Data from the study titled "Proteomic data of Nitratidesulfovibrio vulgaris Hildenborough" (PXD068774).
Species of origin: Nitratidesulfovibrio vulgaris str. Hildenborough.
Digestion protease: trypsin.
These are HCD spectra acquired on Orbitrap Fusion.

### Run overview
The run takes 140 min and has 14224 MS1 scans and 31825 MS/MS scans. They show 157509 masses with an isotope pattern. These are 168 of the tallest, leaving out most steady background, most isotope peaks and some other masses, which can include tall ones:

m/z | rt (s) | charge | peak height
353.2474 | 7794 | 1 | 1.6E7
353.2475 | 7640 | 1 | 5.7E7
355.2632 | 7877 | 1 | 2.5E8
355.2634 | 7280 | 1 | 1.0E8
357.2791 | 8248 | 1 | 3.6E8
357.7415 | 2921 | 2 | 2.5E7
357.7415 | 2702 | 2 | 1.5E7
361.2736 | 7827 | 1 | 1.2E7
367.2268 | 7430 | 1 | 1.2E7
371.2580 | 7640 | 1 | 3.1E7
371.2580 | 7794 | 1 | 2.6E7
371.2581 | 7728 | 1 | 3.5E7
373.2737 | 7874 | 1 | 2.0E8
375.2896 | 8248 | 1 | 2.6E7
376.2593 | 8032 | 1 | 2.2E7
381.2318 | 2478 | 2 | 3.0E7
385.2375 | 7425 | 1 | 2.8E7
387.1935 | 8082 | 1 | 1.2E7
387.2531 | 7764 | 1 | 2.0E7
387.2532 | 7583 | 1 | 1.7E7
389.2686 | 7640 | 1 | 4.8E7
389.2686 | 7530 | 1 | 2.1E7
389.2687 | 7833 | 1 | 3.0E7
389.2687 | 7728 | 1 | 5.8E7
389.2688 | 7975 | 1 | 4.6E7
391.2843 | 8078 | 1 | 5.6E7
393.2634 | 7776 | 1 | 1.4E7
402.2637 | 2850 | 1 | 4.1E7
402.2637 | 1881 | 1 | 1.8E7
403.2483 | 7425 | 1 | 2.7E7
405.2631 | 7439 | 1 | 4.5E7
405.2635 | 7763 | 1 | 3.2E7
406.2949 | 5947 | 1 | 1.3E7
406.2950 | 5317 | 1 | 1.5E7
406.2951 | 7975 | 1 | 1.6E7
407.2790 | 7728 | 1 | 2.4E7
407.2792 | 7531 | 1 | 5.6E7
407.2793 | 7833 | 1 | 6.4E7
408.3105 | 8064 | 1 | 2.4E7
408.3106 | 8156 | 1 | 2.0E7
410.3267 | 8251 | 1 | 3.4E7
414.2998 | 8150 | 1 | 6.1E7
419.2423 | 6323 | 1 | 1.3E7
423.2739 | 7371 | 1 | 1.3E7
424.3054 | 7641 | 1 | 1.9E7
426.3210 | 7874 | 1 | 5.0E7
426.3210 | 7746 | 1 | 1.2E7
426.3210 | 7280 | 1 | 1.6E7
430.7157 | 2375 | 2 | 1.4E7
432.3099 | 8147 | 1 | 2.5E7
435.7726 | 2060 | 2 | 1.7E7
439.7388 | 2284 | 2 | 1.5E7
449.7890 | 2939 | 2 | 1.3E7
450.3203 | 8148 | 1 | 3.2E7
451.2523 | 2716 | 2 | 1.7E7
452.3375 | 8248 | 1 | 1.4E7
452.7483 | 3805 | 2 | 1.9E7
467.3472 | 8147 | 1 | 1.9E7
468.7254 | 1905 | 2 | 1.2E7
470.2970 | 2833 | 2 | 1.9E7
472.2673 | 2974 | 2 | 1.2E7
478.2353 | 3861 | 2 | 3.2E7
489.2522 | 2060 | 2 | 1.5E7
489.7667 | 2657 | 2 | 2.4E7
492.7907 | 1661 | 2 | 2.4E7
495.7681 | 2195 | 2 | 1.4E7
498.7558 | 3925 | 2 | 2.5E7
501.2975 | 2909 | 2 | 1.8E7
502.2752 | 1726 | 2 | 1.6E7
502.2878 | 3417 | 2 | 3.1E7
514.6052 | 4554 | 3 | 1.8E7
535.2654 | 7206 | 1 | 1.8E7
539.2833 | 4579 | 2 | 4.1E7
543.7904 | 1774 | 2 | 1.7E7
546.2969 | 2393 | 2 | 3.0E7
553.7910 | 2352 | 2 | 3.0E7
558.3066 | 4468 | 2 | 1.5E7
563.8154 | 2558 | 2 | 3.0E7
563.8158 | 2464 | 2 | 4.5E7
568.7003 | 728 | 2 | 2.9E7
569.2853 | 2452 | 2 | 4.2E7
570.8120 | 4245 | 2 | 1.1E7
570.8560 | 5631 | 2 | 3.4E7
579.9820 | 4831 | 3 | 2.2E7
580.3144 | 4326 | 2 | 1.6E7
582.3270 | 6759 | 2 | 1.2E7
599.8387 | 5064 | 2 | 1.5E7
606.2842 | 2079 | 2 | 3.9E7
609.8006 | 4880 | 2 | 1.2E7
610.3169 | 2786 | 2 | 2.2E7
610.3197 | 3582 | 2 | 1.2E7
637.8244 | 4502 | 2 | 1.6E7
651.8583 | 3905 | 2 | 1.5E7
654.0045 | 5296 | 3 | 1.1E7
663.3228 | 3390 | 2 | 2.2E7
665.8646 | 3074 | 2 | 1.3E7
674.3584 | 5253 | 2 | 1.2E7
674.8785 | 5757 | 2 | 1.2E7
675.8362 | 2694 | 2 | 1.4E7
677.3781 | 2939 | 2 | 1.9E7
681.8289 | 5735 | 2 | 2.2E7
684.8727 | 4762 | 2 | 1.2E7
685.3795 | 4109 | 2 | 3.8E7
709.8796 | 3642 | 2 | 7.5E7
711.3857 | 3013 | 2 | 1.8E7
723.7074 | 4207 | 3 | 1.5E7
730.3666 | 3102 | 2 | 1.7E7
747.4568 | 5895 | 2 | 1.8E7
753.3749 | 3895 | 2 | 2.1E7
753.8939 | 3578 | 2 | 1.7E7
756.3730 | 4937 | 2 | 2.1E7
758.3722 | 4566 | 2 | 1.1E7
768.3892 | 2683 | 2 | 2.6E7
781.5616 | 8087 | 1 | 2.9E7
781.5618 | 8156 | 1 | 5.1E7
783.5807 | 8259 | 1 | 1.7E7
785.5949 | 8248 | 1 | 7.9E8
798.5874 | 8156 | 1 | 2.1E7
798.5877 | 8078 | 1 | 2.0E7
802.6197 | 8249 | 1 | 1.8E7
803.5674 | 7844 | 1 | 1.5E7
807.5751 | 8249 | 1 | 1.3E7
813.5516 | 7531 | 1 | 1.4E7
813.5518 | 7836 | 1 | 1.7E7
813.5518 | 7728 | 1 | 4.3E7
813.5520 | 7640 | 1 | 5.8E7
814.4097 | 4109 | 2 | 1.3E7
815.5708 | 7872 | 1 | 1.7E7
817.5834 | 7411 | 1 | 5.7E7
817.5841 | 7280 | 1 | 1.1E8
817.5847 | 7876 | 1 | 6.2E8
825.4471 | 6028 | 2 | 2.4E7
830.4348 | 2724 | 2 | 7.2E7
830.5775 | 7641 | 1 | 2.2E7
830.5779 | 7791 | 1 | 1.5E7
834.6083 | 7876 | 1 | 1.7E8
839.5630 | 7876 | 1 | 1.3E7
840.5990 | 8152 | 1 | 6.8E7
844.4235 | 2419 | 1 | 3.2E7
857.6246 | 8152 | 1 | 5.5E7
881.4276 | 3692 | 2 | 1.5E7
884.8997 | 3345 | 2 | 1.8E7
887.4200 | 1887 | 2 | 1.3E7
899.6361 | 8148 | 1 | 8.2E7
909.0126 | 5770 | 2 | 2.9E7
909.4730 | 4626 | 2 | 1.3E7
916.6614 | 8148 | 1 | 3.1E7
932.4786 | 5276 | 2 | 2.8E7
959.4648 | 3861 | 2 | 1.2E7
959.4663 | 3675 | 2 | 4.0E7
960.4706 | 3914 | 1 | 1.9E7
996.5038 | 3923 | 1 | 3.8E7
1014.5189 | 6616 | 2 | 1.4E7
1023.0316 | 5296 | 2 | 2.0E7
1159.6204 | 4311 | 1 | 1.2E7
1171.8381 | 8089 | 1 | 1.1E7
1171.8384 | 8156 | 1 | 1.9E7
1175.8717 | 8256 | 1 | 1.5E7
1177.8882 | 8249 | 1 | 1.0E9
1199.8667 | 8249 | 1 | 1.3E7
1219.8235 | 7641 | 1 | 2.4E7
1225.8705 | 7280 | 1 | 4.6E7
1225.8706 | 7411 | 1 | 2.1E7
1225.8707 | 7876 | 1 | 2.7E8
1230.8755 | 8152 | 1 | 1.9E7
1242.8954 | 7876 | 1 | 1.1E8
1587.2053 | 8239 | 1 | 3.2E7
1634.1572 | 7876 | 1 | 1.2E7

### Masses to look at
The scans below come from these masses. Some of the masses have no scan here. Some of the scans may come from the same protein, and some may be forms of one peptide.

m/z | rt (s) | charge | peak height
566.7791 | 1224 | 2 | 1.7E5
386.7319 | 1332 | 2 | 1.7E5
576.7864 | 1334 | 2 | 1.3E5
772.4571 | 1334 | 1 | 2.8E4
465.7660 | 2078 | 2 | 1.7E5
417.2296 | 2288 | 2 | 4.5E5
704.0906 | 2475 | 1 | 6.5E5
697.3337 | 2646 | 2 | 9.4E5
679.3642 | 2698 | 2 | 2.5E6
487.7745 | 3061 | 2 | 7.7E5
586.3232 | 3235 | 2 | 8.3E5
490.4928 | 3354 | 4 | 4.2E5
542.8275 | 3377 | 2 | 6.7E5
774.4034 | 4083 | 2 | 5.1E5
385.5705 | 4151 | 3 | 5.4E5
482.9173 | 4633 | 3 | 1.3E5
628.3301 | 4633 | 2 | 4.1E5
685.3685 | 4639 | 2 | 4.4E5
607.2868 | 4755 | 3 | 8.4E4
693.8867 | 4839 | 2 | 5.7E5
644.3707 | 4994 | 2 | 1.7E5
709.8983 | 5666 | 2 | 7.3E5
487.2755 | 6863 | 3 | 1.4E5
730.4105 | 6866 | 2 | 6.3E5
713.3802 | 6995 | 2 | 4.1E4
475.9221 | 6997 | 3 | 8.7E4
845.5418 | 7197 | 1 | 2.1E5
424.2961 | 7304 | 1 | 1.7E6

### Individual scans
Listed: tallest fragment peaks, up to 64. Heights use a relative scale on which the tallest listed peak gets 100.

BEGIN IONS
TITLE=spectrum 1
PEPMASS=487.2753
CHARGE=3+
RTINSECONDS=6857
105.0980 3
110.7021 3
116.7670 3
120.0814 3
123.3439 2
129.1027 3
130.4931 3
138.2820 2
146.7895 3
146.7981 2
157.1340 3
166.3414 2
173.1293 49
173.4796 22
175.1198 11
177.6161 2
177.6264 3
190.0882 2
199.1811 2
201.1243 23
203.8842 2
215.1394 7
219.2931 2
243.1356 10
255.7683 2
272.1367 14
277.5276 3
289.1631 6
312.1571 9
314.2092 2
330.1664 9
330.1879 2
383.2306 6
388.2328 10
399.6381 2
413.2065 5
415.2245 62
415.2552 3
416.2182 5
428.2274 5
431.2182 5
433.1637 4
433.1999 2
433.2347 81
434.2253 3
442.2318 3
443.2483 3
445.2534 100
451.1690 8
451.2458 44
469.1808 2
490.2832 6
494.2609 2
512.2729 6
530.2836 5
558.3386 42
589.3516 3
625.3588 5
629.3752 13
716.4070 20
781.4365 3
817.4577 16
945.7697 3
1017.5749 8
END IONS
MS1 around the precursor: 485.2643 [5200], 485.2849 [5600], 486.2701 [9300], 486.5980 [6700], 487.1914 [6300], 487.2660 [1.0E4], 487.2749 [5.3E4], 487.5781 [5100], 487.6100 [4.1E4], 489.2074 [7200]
Top candidate: SLIESITSALGVNR (99%)
Source protein: Redox-sensing transcriptional repressor Rex (rex, Q72DL3)
Fragment annotation: {"a2": 173.1293, "y1": 175.1198, "b2": 201.1243, "internal-IT": 215.1394, "internal-IE": 243.1356, "y2-NH3": 272.1367, "y2": 289.1631, "internal-IES-H2O": 312.1571, "b3": 314.2092, "internal-IES": 330.1664, "y3": 388.2328, "a4": 415.2552, "y4-NH3": 428.2274, "internal-ESIT": 431.2182, "b4": 443.2483, "y4": 445.2534, "b5-H2O": 512.2729, "b5": 530.2836, "y5": 558.3386, "b6-H2O": 625.3588, "y6": 629.3752, "y7": 716.4070, "y8": 817.4577, "y10": 1017.5749}

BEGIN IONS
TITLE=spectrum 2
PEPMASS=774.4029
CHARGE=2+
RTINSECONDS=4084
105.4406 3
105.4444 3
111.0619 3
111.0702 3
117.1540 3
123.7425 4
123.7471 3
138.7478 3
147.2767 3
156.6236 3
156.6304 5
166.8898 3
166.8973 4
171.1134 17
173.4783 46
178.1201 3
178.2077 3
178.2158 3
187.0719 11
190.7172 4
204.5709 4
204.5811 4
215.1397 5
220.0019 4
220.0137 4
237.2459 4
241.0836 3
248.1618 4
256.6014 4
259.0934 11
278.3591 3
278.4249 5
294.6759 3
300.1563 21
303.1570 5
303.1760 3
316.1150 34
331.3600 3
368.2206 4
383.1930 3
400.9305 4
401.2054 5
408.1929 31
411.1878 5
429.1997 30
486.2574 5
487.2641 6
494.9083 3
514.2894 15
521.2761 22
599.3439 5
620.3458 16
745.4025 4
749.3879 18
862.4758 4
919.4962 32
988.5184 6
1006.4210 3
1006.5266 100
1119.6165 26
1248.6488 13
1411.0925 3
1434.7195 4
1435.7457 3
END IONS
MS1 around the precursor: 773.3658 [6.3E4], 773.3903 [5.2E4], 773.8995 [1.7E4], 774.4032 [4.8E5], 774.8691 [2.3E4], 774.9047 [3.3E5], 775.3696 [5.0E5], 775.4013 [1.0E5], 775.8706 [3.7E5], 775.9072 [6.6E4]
Top candidate: IGEEISGLEVIC(+57.02)TK (99%)
Source protein: Redox-sensing transcriptional repressor Rex (rex, Q72DL3)
Fragment annotation: {"b2": 171.1134, "internal-GE": 187.0719, "internal-EE-H2O": 241.0836, "y2": 248.1618, "internal-EE": 259.0934, "b3": 300.1563, "internal-GEE": 316.1150, "a4": 401.2054, "y3": 408.1929, "b4-H2O": 411.1878, "b4": 429.1997, "y4": 521.2761, "y5": 620.3458, "y6": 749.3879, "y7": 862.4758, "y8": 919.4962, "y9-H2O": 988.5184, "y9": 1006.5266, "y10": 1119.6165, "y11": 1248.6488, "y13": 1434.7195}

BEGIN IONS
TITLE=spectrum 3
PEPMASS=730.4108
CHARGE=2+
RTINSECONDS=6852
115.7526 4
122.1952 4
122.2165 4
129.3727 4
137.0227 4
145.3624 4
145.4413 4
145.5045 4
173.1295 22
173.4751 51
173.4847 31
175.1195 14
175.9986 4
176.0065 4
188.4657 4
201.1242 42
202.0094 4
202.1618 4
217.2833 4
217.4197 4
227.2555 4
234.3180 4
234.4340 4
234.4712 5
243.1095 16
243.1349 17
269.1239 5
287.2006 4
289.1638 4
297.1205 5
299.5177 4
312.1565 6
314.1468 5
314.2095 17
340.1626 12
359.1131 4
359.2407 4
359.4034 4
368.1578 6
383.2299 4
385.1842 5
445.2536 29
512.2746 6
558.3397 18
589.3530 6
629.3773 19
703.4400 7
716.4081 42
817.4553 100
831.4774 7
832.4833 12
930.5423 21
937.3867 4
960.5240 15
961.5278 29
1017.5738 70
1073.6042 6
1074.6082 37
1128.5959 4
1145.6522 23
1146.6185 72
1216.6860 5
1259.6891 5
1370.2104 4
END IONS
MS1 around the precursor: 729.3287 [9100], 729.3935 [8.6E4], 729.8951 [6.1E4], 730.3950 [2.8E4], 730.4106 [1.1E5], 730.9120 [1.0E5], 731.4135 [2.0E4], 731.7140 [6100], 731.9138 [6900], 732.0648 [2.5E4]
Same neutral mass as scan 1, at another charge and at about the same time. Shared peaks include scan 1's y1, y2, y4, y5, y6, y7, y8 and y10.
Top candidate: SLIESITSALGVNR (99%)
Source protein: Redox-sensing transcriptional repressor Rex (rex, Q72DL3)
Fragment annotation: {"a2": 173.1295, "y1": 175.1195, "b2": 201.1242, "internal-IE": 243.1349, "y2": 289.1638, "b3": 314.2095, "y4": 445.2536, "b5-H2O": 512.2746, "y5": 558.3397, "y6": 629.3773, "y7": 716.4081, "y8": 817.4553, "y9": 930.5423, "y10": 1017.5738, "y11-H2O": 1128.5959, "y11": 1146.6185, "y12": 1259.6891}
Looks chimeric with: AGNAALEELVMALR, 2+, precursor 729.39. Ions: b3 243.1095, b4 314.1468, y3 359.2407, b5 385.1842, y5 589.3530, y7 831.4774, y8 960.5240, y9 1073.6042

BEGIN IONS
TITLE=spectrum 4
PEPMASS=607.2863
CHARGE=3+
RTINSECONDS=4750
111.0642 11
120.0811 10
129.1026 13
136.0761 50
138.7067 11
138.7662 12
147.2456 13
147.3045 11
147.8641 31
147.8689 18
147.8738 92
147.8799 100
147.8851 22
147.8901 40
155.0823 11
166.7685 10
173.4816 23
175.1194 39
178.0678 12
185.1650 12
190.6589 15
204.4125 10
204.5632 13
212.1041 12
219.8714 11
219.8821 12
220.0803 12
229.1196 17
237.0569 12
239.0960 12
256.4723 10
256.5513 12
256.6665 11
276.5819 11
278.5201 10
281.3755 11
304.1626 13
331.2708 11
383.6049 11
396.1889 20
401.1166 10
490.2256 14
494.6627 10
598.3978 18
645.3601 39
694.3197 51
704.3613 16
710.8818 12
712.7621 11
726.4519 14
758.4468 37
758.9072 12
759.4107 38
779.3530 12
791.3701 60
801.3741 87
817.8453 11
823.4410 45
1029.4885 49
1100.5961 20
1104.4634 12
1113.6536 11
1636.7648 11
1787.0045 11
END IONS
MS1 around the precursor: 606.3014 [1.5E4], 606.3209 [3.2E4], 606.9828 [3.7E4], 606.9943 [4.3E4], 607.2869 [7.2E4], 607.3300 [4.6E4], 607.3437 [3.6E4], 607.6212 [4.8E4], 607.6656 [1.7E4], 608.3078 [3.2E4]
Top candidate: SRAEELDIDPGFAEDR (90%)
Source protein: Lon protease (lon, A0A0H3A8D8)
Fragment annotation: {"imm F": 120.0811, "y1": 175.1194, "y7 2+": 396.1889, "y4": 490.2256, "y6": 694.3197, "y7": 791.3701, "b7": 801.3741, "b9": 1029.4885}

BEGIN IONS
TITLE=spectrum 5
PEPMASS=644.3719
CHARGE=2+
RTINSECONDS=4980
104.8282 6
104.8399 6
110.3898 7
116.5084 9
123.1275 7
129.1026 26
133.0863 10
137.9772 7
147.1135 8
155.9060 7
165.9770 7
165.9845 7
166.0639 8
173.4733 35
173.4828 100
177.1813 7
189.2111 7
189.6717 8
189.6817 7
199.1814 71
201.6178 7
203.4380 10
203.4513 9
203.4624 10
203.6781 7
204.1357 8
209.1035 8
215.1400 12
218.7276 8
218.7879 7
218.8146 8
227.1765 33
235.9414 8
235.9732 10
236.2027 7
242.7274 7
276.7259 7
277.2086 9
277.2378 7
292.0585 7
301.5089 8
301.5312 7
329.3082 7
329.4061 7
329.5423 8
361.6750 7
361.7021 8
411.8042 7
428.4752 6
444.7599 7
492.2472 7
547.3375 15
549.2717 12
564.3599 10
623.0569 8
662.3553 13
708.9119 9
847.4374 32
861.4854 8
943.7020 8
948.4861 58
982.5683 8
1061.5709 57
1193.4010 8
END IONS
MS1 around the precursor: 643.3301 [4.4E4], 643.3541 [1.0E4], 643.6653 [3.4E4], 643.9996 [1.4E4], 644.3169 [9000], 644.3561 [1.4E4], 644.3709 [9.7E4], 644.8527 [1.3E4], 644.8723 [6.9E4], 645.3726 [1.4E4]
Top candidate: LILTGQLGDVMK (99%)
Source protein: Lon protease (lon, A0A0H3A8D8)
Fragment annotation: {"y1-H2O": 129.1026, "y1": 147.1135, "a2": 199.1814, "b2": 227.1765, "y4": 492.2472, "y5": 549.2717, "y6": 662.3553, "y8": 847.4374, "y9": 948.4861, "y10": 1061.5709}

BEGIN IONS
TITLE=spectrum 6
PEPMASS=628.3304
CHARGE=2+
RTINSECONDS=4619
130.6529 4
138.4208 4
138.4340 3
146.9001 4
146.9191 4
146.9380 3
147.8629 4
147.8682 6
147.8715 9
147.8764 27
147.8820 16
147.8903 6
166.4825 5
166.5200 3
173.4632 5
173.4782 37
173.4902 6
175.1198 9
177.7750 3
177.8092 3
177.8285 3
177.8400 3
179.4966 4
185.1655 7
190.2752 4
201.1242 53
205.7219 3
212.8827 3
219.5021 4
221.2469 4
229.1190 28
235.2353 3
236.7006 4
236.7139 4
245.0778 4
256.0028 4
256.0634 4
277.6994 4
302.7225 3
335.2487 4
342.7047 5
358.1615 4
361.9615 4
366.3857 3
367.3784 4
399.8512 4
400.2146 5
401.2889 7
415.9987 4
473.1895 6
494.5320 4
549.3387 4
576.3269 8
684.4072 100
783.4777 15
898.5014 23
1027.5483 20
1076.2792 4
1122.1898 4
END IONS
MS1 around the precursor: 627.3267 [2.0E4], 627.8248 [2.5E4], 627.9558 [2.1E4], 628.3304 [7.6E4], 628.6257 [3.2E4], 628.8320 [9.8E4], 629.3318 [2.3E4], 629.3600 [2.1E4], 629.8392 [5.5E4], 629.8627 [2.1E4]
Top candidate: DLEDVPADLLR (99%)
Source protein: Lon protease (lon, A0A0H3A8D8)
Fragment annotation: {"y1": 175.1198, "a2": 201.1242, "b2": 229.1190, "internal-ED": 245.0778, "y6 2+": 342.7047, "b3": 358.1615, "y3": 401.2889, "b4": 473.1895, "y6": 684.4072, "y7": 783.4777, "y8": 898.5014, "y9": 1027.5483}

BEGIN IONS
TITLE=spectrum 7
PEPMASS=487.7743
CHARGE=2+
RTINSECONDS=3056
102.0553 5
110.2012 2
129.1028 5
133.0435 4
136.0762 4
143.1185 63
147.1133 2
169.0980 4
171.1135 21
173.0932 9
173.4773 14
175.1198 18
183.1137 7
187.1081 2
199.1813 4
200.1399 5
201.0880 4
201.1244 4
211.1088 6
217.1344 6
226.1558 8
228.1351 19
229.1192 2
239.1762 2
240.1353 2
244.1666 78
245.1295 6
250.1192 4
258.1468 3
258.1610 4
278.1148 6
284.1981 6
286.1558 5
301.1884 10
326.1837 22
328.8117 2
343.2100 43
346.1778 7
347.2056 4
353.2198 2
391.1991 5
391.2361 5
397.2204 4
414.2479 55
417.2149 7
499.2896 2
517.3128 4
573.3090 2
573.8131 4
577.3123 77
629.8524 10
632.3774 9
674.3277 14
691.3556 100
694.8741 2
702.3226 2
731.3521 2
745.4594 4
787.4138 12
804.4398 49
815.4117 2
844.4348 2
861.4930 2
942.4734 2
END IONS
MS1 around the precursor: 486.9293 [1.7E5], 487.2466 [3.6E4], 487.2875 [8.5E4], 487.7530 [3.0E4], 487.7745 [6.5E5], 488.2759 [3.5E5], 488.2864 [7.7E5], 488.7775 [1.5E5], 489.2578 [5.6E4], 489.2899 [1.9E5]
Top candidate: GILNYAPAR (99%)
Source protein: Redox-sensing transcriptional repressor Rex (rex, Q72DL3)
Fragment annotation: {"imm Y": 136.0762, "a2": 143.1185, "internal-AP": 169.0980, "b2": 171.1135, "y1": 175.1198, "internal-LN-CO": 200.1399, "internal-LN": 228.1351, "internal-APA": 240.1353, "internal-NY-CO": 250.1192, "internal-NY": 278.1148, "b3": 284.1981, "y3-NH3": 326.1837, "y3": 343.2100, "y6 2+": 346.1778, "internal-LNY": 391.1991, "y4-NH3": 397.2204, "y4": 414.2479, "y5": 577.3123, "y6-NH3": 674.3277, "y6": 691.3556, "y7-NH3": 787.4138, "y7": 804.4398}

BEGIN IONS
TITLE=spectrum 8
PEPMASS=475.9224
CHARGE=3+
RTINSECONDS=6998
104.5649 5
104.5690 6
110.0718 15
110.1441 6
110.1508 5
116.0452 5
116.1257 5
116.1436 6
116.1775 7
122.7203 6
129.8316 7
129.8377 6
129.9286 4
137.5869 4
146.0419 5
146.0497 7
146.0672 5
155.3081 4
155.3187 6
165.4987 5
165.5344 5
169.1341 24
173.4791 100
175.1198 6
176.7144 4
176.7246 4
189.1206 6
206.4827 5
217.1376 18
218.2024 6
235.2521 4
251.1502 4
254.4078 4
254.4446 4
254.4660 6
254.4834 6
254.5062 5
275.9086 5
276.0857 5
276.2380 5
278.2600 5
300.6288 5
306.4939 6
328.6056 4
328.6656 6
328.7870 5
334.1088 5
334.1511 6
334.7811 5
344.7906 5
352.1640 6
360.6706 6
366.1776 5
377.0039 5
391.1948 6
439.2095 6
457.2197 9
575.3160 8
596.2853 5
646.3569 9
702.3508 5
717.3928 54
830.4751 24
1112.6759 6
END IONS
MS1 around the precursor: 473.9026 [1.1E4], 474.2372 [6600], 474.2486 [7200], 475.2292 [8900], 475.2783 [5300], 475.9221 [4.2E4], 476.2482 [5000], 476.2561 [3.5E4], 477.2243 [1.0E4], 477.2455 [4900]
Top candidate: LMVDHLAAALSER (99%)
Source protein: Metallo-beta-lactamase family protein (DVU_2014, Q72AI0)
Fragment annotation: {"imm H": 110.0718, "y1": 175.1198, "a2": 217.1376, "internal-VDH": 352.1640, "internal-DHL": 366.1776, "y3": 391.1948, "y5": 575.3160, "b5": 596.2853, "y6": 646.3569, "y7": 717.3928, "y8": 830.4751}

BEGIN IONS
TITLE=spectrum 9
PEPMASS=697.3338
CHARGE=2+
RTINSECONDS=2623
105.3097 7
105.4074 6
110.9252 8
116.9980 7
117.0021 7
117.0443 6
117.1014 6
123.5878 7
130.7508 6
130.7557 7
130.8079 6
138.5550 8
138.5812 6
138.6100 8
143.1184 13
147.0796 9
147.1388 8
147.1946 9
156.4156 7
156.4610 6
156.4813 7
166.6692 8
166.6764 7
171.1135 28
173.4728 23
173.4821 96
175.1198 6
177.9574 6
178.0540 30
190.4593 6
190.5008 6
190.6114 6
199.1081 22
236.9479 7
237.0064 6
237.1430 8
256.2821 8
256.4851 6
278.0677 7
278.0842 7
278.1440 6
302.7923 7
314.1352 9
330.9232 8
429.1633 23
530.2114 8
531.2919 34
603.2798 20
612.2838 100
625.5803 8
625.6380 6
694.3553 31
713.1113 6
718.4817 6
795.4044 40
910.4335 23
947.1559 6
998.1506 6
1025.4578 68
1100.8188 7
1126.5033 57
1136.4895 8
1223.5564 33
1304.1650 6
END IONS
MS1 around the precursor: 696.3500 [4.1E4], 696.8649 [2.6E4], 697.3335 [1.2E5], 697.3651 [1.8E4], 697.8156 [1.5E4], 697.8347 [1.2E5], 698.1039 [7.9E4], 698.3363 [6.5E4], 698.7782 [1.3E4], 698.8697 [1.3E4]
Top candidate: GLPTDDTYGALDR (99%)
Source protein: Metallo-beta-lactamase family protein (DVU_2014, Q72AI0)
Fragment annotation: {"a2": 143.1184, "b2": 171.1135, "y1": 175.1198, "internal-PT": 199.1081, "internal-PTD": 314.1352, "internal-PTDD": 429.1633, "internal-PTDDT": 530.2114, "y5": 531.2919, "y11-H2O 2+": 603.2798, "y11 2+": 612.2838, "y6": 694.3553, "y7": 795.4044, "y8": 910.4335, "y9": 1025.4578, "y10": 1126.5033, "y11": 1223.5564}

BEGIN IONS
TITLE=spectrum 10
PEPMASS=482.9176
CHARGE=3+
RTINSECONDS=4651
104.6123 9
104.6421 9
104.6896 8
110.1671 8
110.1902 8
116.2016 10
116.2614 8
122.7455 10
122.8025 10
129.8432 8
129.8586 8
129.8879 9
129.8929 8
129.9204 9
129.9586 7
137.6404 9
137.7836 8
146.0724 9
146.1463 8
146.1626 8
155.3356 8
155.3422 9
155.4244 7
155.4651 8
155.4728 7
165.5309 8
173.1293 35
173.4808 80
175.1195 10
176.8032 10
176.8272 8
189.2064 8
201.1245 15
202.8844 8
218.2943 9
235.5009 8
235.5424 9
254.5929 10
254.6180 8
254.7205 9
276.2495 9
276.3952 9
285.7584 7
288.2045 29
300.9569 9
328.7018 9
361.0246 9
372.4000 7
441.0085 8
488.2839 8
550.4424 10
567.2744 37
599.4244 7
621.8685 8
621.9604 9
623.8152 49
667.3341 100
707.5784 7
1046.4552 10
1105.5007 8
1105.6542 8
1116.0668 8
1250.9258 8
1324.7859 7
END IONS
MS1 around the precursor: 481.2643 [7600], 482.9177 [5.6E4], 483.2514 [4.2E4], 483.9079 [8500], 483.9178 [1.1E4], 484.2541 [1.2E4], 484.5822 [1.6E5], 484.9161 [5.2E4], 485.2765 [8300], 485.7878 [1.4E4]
Top candidate: ISLGGMRDEAEIR (99%)
Source protein: Lon protease (lon, A0A0H3A8D8)
Fragment annotation: {"a2": 173.1293, "y1": 175.1195, "b2": 201.1245, "y2": 288.2045, "y4": 488.2839, "y10 2+": 567.2744, "y11 2+": 623.8152, "y12 2+": 667.3341}

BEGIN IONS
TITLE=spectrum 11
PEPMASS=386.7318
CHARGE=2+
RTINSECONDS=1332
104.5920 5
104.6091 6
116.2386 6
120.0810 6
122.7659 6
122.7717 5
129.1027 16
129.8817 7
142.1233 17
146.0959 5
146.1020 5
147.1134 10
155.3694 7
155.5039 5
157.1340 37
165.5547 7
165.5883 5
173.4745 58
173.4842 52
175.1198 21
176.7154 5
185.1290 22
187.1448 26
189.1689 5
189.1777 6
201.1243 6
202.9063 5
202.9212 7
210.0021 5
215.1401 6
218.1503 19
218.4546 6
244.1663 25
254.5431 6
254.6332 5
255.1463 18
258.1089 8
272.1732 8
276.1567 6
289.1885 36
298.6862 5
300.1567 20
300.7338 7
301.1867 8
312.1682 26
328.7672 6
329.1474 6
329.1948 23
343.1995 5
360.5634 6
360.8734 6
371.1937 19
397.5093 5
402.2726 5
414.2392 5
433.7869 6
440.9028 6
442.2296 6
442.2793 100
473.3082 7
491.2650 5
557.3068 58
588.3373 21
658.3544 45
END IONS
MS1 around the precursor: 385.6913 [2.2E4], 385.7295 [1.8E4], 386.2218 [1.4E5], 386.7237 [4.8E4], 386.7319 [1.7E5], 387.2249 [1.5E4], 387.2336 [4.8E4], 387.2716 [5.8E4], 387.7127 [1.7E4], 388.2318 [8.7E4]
Top candidate: LADAIAAK (99%)
Source protein: Metallo-beta-lactamase family protein (DVU_2014, Q72AI0)
Fragment annotation: {"y1-H2O": 129.1027, "y1": 147.1134, "a2": 157.1340, "b2": 185.1290, "y2-NH3": 201.1243, "y2": 218.1503, "internal-ADA": 258.1089, "y3": 289.1885, "b3": 300.1567, "a4": 343.1995, "b4": 371.1937, "y4": 402.2726, "y5": 473.3082, "y6": 588.3373}
Looks chimeric with: ITDIGPR, 2+, precursor 386.22. Ions: y1 175.1198, b2 215.1401, y2 272.1732, y3 329.1948, y4 442.2793, y5 557.3068, y6 658.3544

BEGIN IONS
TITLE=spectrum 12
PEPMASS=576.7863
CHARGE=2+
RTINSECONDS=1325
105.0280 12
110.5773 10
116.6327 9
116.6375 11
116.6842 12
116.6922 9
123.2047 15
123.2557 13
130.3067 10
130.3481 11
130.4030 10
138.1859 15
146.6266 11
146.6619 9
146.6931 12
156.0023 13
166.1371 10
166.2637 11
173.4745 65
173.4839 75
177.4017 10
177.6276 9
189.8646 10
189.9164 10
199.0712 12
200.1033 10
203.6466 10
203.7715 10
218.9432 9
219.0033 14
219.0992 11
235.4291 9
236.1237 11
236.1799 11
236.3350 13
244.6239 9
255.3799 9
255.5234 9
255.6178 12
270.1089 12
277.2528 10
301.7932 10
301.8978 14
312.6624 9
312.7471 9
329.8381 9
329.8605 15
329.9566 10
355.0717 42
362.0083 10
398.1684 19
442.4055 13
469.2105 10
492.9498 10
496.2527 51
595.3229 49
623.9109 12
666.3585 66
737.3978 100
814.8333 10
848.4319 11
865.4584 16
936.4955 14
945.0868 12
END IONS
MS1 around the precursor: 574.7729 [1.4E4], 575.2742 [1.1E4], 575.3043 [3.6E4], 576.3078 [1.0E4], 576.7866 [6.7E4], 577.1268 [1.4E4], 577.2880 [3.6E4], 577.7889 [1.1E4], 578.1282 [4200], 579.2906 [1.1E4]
Top candidate: ESAQAAVSYAR (99%)
Source protein: Lon protease (lon, A0A0H3A8D8)
Fragment annotation: {"b2-H2O": 199.0712, "b3-H2O": 270.1089, "b4-H2O": 398.1684, "b5-H2O": 469.2105, "y4": 496.2527, "y5": 595.3229, "y6": 666.3585, "y7": 737.3978, "y8-NH3": 848.4319, "y8": 865.4584, "y9": 936.4955}

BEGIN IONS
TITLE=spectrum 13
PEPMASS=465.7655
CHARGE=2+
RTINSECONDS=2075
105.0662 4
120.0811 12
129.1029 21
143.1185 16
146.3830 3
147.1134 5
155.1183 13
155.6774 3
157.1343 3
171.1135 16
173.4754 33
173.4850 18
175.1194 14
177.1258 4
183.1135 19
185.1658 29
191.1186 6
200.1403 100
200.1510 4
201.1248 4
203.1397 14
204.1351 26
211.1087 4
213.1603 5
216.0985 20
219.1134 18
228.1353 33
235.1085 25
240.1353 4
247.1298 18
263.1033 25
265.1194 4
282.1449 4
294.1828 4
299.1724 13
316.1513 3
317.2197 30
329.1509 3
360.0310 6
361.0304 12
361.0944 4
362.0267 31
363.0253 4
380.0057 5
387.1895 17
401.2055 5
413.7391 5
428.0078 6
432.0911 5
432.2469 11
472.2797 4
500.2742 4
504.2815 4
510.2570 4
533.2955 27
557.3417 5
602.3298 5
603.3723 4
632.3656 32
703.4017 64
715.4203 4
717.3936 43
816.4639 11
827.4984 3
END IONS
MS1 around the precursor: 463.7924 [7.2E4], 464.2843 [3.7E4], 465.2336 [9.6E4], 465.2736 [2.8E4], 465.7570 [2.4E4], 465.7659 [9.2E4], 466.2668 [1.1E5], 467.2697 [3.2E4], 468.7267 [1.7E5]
Top candidate: NLAVTDIGK (99%)
Source protein: Metallo-beta-lactamase family protein (DVU_2014, Q72AI0)
Fragment annotation: {"y1-H2O": 129.1029, "y1": 147.1134, "a2": 200.1403, "y2": 204.1351, "b2-NH3": 211.1087, "b2": 228.1353, "b3-NH3": 282.1449, "b3": 299.1724, "internal-VTD": 316.1513, "y3": 317.2197, "internal-AVTD": 387.1895, "y4": 432.2469, "y5": 533.2955, "y6": 632.3656, "y7": 703.4017}

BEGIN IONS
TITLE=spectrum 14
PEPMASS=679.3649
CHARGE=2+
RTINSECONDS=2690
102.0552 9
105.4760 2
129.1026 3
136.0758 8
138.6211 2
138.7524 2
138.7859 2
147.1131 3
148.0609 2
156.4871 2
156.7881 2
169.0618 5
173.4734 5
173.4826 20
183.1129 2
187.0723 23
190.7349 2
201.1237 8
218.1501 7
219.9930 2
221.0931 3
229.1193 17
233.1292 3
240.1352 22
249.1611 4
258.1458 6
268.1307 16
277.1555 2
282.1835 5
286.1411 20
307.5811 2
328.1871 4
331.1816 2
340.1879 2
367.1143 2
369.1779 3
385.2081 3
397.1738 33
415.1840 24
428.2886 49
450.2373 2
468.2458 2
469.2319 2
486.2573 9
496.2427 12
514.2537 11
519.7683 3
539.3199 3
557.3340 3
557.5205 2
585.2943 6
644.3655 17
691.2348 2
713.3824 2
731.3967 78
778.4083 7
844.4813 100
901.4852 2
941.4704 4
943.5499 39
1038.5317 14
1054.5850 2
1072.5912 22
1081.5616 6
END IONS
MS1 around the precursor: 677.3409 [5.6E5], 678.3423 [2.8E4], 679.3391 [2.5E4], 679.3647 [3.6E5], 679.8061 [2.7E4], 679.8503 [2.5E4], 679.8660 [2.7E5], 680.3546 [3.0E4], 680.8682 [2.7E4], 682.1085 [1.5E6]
Top candidate: EGVEVISSEPLAK (99%)
Source protein: Redox-sensing transcriptional repressor Rex (rex, Q72DL3)
Fragment annotation: {"a1": 102.0552, "y1-H2O": 129.1026, "y1": 147.1131, "b2-H2O": 169.0618, "b2": 187.0723, "y2-NH3": 201.1237, "y2": 218.1501, "internal-VE": 229.1193, "a3": 258.1458, "b3-H2O": 268.1307, "internal-PLA": 282.1835, "b3": 286.1411, "internal-VEV": 328.1871, "internal-EPL": 340.1879, "internal-GVEV": 385.2081, "b4-H2O": 397.1738, "b4": 415.1840, "y4": 428.2886, "a5": 486.2573, "b5-H2O": 496.2427, "b5": 514.2537, "y5-H2O": 539.3199, "y5": 557.3340, "y6": 644.3655, "y7-H2O": 713.3824, "y7": 731.3967, "y8": 844.4813, "y9": 943.5499, "y10-H2O": 1054.5850, "y10": 1072.5912}

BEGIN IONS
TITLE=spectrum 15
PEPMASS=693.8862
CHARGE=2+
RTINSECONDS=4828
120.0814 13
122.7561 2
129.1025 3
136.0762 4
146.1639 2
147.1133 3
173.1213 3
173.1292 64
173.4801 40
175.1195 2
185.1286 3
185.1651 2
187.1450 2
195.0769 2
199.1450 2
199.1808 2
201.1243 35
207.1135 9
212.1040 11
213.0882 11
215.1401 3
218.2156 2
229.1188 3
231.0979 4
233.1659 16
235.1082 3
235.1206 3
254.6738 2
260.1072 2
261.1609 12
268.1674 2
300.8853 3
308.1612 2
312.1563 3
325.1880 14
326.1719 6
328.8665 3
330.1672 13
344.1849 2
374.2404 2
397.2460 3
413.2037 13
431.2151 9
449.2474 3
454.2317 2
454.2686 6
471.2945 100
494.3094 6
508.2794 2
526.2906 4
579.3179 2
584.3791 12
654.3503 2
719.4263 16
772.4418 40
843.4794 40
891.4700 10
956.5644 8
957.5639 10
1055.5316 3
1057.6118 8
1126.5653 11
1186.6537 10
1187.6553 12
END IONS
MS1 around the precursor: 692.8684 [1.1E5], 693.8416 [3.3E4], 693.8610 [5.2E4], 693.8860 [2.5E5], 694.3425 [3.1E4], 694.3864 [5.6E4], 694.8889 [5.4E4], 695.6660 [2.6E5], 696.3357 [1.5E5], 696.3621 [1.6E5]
Top candidate: TVETLAGMIPNLK (99%)
Source protein: Metallo-beta-lactamase family protein (DVU_2014, Q72AI0)
Fragment annotation: {"y1-H2O": 129.1025, "y1": 147.1133, "a2": 173.1292, "internal-LA": 185.1286, "internal-TL-CO": 187.1450, "b2": 201.1243, "internal-PN": 212.1040, "internal-ET-H2O": 213.0882, "internal-TL": 215.1401, "internal-VE": 229.1188, "internal-ET": 231.0979, "internal-AGM": 260.1072, "b3-H2O": 312.1563, "internal-IPN": 325.1880, "internal-ETL-H2O": 326.1719, "b3": 330.1672, "internal-ETL": 344.1849, "y3": 374.2404, "b4-H2O": 413.2037, "b4": 431.2151, "y4-NH3": 454.2686, "y4": 471.2945, "b5-H2O": 526.2906, "y5": 584.3791, "b7-H2O": 654.3503, "y7": 772.4418, "y8": 843.4794, "y9": 956.5644, "y10": 1057.6118, "y11": 1186.6537, "y11 isotope": 1187.6553}

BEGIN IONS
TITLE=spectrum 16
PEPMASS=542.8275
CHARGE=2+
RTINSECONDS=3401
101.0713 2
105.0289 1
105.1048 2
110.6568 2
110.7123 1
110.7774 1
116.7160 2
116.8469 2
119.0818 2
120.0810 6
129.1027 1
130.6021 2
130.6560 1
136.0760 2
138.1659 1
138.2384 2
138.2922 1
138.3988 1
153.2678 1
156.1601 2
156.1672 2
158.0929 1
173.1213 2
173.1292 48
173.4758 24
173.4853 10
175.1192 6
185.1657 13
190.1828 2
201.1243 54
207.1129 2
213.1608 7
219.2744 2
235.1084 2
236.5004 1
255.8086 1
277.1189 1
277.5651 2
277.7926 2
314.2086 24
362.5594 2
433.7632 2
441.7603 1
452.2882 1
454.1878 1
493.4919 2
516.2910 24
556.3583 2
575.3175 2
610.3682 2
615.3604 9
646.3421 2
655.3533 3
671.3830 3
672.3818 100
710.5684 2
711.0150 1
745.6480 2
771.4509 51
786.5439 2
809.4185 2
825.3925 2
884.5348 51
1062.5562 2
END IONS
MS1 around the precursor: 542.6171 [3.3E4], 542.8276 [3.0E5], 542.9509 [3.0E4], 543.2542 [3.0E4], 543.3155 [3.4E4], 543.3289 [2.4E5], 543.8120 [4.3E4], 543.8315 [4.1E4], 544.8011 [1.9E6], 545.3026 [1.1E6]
Top candidate: TVLVGVGNLGR (99%)
Source protein: Redox-sensing transcriptional repressor Rex (rex, Q72DL3)
Fragment annotation: {"y1-NH3": 158.0929, "a2": 173.1292, "y1": 175.1192, "internal-VL-CO": 185.1657, "b2": 201.1243, "internal-VL": 213.1608, "b3": 314.2086, "b5-H2O": 452.2882, "y5": 516.2910, "y6": 615.3604, "y7-NH3": 655.3533, "y7": 672.3818, "y8": 771.4509, "y9": 884.5348}

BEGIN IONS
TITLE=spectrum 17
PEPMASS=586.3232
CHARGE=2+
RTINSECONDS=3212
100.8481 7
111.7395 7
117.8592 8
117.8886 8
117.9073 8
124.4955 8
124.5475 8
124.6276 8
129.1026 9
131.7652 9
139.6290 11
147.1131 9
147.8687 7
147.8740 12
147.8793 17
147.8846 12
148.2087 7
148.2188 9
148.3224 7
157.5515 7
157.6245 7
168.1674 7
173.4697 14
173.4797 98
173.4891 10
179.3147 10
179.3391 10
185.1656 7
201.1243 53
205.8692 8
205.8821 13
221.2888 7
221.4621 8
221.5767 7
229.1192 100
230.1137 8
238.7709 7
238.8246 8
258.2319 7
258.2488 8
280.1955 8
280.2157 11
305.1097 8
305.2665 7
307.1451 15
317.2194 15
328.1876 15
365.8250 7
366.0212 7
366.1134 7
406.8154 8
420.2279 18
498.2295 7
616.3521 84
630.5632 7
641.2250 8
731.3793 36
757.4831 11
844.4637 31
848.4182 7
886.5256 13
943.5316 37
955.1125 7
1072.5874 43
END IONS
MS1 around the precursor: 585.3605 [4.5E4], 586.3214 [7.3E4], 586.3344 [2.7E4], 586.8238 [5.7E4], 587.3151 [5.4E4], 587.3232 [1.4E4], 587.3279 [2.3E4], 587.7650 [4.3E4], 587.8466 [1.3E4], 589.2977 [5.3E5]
Top candidate: VEVLDPVLC(+57.02)K (99%)
Source protein: Metallo-beta-lactamase family protein (DVU_2014, Q72AI0)
Fragment annotation: {"y1-H2O": 129.1026, "y1": 147.1131, "a2": 201.1243, "b2": 229.1192, "y2": 307.1451, "b3": 328.1876, "y3": 420.2279, "y5": 616.3521, "y6": 731.3793, "y7": 844.4637, "y8": 943.5316}
Looks chimeric with: VGEEVEIVGIK, 2+, precursor 586.33. Ions: y3 317.2194, y7 757.4831, y8 886.5256, y10 1072.5874

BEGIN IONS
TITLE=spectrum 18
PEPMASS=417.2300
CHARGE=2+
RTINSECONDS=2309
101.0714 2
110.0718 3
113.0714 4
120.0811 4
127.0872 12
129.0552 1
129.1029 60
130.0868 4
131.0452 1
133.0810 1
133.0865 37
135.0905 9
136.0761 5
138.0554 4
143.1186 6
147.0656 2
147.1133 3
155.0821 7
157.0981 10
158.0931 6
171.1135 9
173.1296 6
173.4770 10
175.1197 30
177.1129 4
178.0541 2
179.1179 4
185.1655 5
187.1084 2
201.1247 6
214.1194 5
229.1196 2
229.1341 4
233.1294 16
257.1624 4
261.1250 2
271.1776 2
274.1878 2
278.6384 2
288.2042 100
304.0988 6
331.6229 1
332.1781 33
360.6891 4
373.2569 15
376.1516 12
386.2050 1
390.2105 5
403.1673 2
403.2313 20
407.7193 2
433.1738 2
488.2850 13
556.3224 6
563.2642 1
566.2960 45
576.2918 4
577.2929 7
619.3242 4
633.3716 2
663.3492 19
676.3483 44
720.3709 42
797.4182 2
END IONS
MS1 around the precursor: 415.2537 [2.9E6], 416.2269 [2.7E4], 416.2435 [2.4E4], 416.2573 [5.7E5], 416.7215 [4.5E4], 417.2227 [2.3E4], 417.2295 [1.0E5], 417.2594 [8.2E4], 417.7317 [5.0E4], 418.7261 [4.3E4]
Top candidate: LGPYDIR (99%)
Source protein: Metallo-beta-lactamase family protein (DVU_2014, Q72AI0)
Fragment annotation: {"internal-GP-CO": 127.0872, "imm Y": 136.0761, "a2": 143.1186, "internal-GP": 155.0821, "y1-NH3": 158.0931, "b2": 171.1135, "y1": 175.1197, "internal-DI-CO": 201.1247, "internal-DI": 229.1196, "internal-PY-CO": 233.1294, "internal-PY": 261.1250, "y2-NH3": 271.1776, "y2": 288.2042, "y5 2+": 332.1781, "y6 2+": 360.6891, "internal-PYD": 376.1516, "y3-NH3": 386.2050, "y3": 403.2313, "internal-GPYD": 433.1738, "y4": 566.2960, "y5": 663.3492, "y6": 720.3709}

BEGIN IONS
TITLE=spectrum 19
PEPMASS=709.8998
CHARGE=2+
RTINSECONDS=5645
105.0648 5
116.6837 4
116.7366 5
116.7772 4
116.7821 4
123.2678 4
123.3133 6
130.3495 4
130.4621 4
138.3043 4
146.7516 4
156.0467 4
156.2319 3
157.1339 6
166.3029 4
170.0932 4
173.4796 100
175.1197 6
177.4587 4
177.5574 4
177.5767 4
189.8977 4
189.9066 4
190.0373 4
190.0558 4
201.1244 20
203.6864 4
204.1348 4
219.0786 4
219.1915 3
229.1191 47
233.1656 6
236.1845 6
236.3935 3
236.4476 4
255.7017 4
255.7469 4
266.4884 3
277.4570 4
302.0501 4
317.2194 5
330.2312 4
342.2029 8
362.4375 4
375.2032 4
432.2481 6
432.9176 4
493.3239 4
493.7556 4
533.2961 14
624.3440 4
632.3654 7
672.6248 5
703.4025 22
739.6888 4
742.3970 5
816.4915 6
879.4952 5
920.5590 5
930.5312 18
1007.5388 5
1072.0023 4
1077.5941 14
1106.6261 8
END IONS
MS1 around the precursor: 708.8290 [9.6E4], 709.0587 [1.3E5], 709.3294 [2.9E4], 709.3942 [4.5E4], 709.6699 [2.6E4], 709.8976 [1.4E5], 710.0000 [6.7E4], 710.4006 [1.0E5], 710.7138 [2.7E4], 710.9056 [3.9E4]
Against scan 13, the neutral mass is about 488.27 Da heavier. Recurring here: scan 13's y2, y3, y4, y5, y6 and y7.
Top candidate: VELFNLAVTDIGK (99%)
Source protein: Metallo-beta-lactamase family protein (DVU_2014, Q72AI0)
Fragment annotation: {"a2": 201.1244, "y2": 204.1348, "b2": 229.1191, "y3": 317.2194, "b3": 342.2029, "internal-LFN": 375.2032, "y4": 432.2481, "y5": 533.2961, "y6": 632.3654, "y7": 703.4025, "y8": 816.4915, "y9": 930.5312, "y10": 1077.5941}

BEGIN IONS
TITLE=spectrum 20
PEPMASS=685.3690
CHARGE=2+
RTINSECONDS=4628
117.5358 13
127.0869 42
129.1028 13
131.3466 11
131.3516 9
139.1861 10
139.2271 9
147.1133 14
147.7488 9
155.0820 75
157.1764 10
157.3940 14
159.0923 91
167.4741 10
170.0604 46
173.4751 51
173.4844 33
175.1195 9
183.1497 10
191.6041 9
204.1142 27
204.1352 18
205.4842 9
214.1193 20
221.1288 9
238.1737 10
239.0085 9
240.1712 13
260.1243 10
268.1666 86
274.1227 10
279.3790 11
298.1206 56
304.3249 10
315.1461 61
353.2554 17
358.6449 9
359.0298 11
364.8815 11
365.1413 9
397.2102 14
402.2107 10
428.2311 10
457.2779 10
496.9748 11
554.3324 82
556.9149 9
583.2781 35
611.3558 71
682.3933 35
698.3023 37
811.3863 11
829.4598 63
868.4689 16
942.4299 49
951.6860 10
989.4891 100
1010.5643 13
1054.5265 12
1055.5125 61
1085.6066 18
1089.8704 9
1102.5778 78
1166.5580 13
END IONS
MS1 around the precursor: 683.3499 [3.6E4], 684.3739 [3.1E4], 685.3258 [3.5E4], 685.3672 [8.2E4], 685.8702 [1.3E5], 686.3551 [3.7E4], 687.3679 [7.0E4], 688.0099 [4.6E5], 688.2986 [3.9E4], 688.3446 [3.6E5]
Top candidate: GPILC(+57.02)FAGPPGVGK (99%)
Source protein: Lon protease (lon, A0A0H3A8D8)
Fragment annotation: {"a2": 127.0869, "y1-H2O": 129.1028, "y1": 147.1133, "b2": 155.0820, "y2": 204.1352, "internal-GVG": 214.1193, "a3": 240.1712, "b3": 268.1666, "internal-LC(+57.02)": 274.1227, "y5": 457.2779, "y6": 554.3324, "y7": 611.3558, "y8": 682.3933, "y9": 829.4598, "y10": 989.4891, "y11": 1102.5778}
Looks chimeric with: WQIMINGESYK, 2+, precursor 684.84. Ions: b2 315.1461, y3 397.2102, b3 428.2311, y5 583.2781, y9 1054.5265

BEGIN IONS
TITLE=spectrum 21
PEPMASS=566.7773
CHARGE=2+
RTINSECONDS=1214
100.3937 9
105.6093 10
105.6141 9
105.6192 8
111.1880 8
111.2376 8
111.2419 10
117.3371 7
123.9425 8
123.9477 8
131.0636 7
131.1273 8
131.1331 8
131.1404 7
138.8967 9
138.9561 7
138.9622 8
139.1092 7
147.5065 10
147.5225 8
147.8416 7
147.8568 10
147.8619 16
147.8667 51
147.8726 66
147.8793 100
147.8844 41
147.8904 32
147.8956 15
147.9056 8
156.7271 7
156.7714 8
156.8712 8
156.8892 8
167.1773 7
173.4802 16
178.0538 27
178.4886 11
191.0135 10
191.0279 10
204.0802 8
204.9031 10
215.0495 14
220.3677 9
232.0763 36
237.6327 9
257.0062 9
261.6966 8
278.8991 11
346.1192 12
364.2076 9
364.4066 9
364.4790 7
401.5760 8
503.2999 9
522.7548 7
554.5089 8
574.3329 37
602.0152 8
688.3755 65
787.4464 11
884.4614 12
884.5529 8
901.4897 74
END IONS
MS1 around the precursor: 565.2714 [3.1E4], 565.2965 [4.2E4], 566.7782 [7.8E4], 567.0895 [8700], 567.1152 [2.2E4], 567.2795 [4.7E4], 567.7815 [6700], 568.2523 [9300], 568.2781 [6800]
Top candidate: AC(+57.02)NVNASQIR (90%)
Source protein: Redox-sensing transcriptional repressor Rex (rex, Q72DL3)
Fragment annotation: {"a2": 204.0802, "b2": 232.0763, "b3": 346.1192, "y4": 503.2999, "y9-NH3 2+": 522.7548, "y5": 574.3329, "y6": 688.3755, "y7": 787.4464, "y8-NH3": 884.4614, "y8": 901.4897}

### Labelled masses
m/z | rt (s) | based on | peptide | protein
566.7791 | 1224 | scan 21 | AC(+57.02)NVNASQIR | rex
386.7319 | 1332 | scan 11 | LADAIAAK | Metallo-beta-lactamase family protein (Q72AI0)
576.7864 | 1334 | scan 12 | ESAQAAVSYAR | lon
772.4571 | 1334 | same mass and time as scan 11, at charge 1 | LADAIAAK | Metallo-beta-lactamase family protein (Q72AI0)
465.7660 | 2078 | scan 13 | NLAVTDIGK | Metallo-beta-lactamase family protein (Q72AI0)
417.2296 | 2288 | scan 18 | LGPYDIR | Metallo-beta-lactamase family protein (Q72AI0)
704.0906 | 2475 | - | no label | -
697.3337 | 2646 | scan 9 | GLPTDDTYGALDR | Metallo-beta-lactamase family protein (Q72AI0)
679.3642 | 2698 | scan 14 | EGVEVISSEPLAK | rex
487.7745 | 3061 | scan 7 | GILNYAPAR | rex
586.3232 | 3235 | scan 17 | VEVLDPVLC(+57.02)K | Metallo-beta-lactamase family protein (Q72AI0)
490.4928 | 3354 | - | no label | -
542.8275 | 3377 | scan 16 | TVLVGVGNLGR | rex
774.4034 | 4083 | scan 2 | IGEEISGLEVIC(+57.02)TK | rex
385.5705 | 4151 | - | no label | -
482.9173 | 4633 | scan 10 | ISLGGMRDEAEIR | lon
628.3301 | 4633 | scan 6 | DLEDVPADLLR | lon
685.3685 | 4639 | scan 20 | GPILC(+57.02)FAGPPGVGK | lon
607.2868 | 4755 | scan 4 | SRAEELDIDPGFAEDR | lon
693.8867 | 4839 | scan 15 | TVETLAGMIPNLK | Metallo-beta-lactamase family protein (Q72AI0)
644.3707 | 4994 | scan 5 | LILTGQLGDVMK | lon
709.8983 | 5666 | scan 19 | VELFNLAVTDIGK | Metallo-beta-lactamase family protein (Q72AI0)
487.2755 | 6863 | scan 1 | SLIESITSALGVNR | rex
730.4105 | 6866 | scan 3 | SLIESITSALGVNR | rex
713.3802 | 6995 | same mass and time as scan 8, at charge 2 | LMVDHLAAALSER | Metallo-beta-lactamase family protein (Q72AI0)
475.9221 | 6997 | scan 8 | LMVDHLAAALSER | Metallo-beta-lactamase family protein (Q72AI0)
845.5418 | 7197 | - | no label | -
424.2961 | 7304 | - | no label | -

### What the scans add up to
- Scans 1, 2, 3, 7, 14, 16 and 21: 6 peptides of Redox-sensing transcriptional repressor Rex (rex, Q72DL3). These scans cover residues 30-52, 72-85, 89-99, 125-138 and 175-183 of its 214 residues.
- Scans 4, 5, 6, 10, 12 and 20: 6 peptides of Lon protease (lon, A0A0H3A8D8). These scans cover residues 431-444, 462-474, 706-744 and 825-835 of its 856 residues.
- Scans 8, 9, 11, 13, 15, 17, 18 and 19: 8 peptides of Metallo-beta-lactamase family protein (DVU_2014, Q72AI0). These scans cover residues 206-212, 257-269, 273-285 and 340-383 of its 391 residues.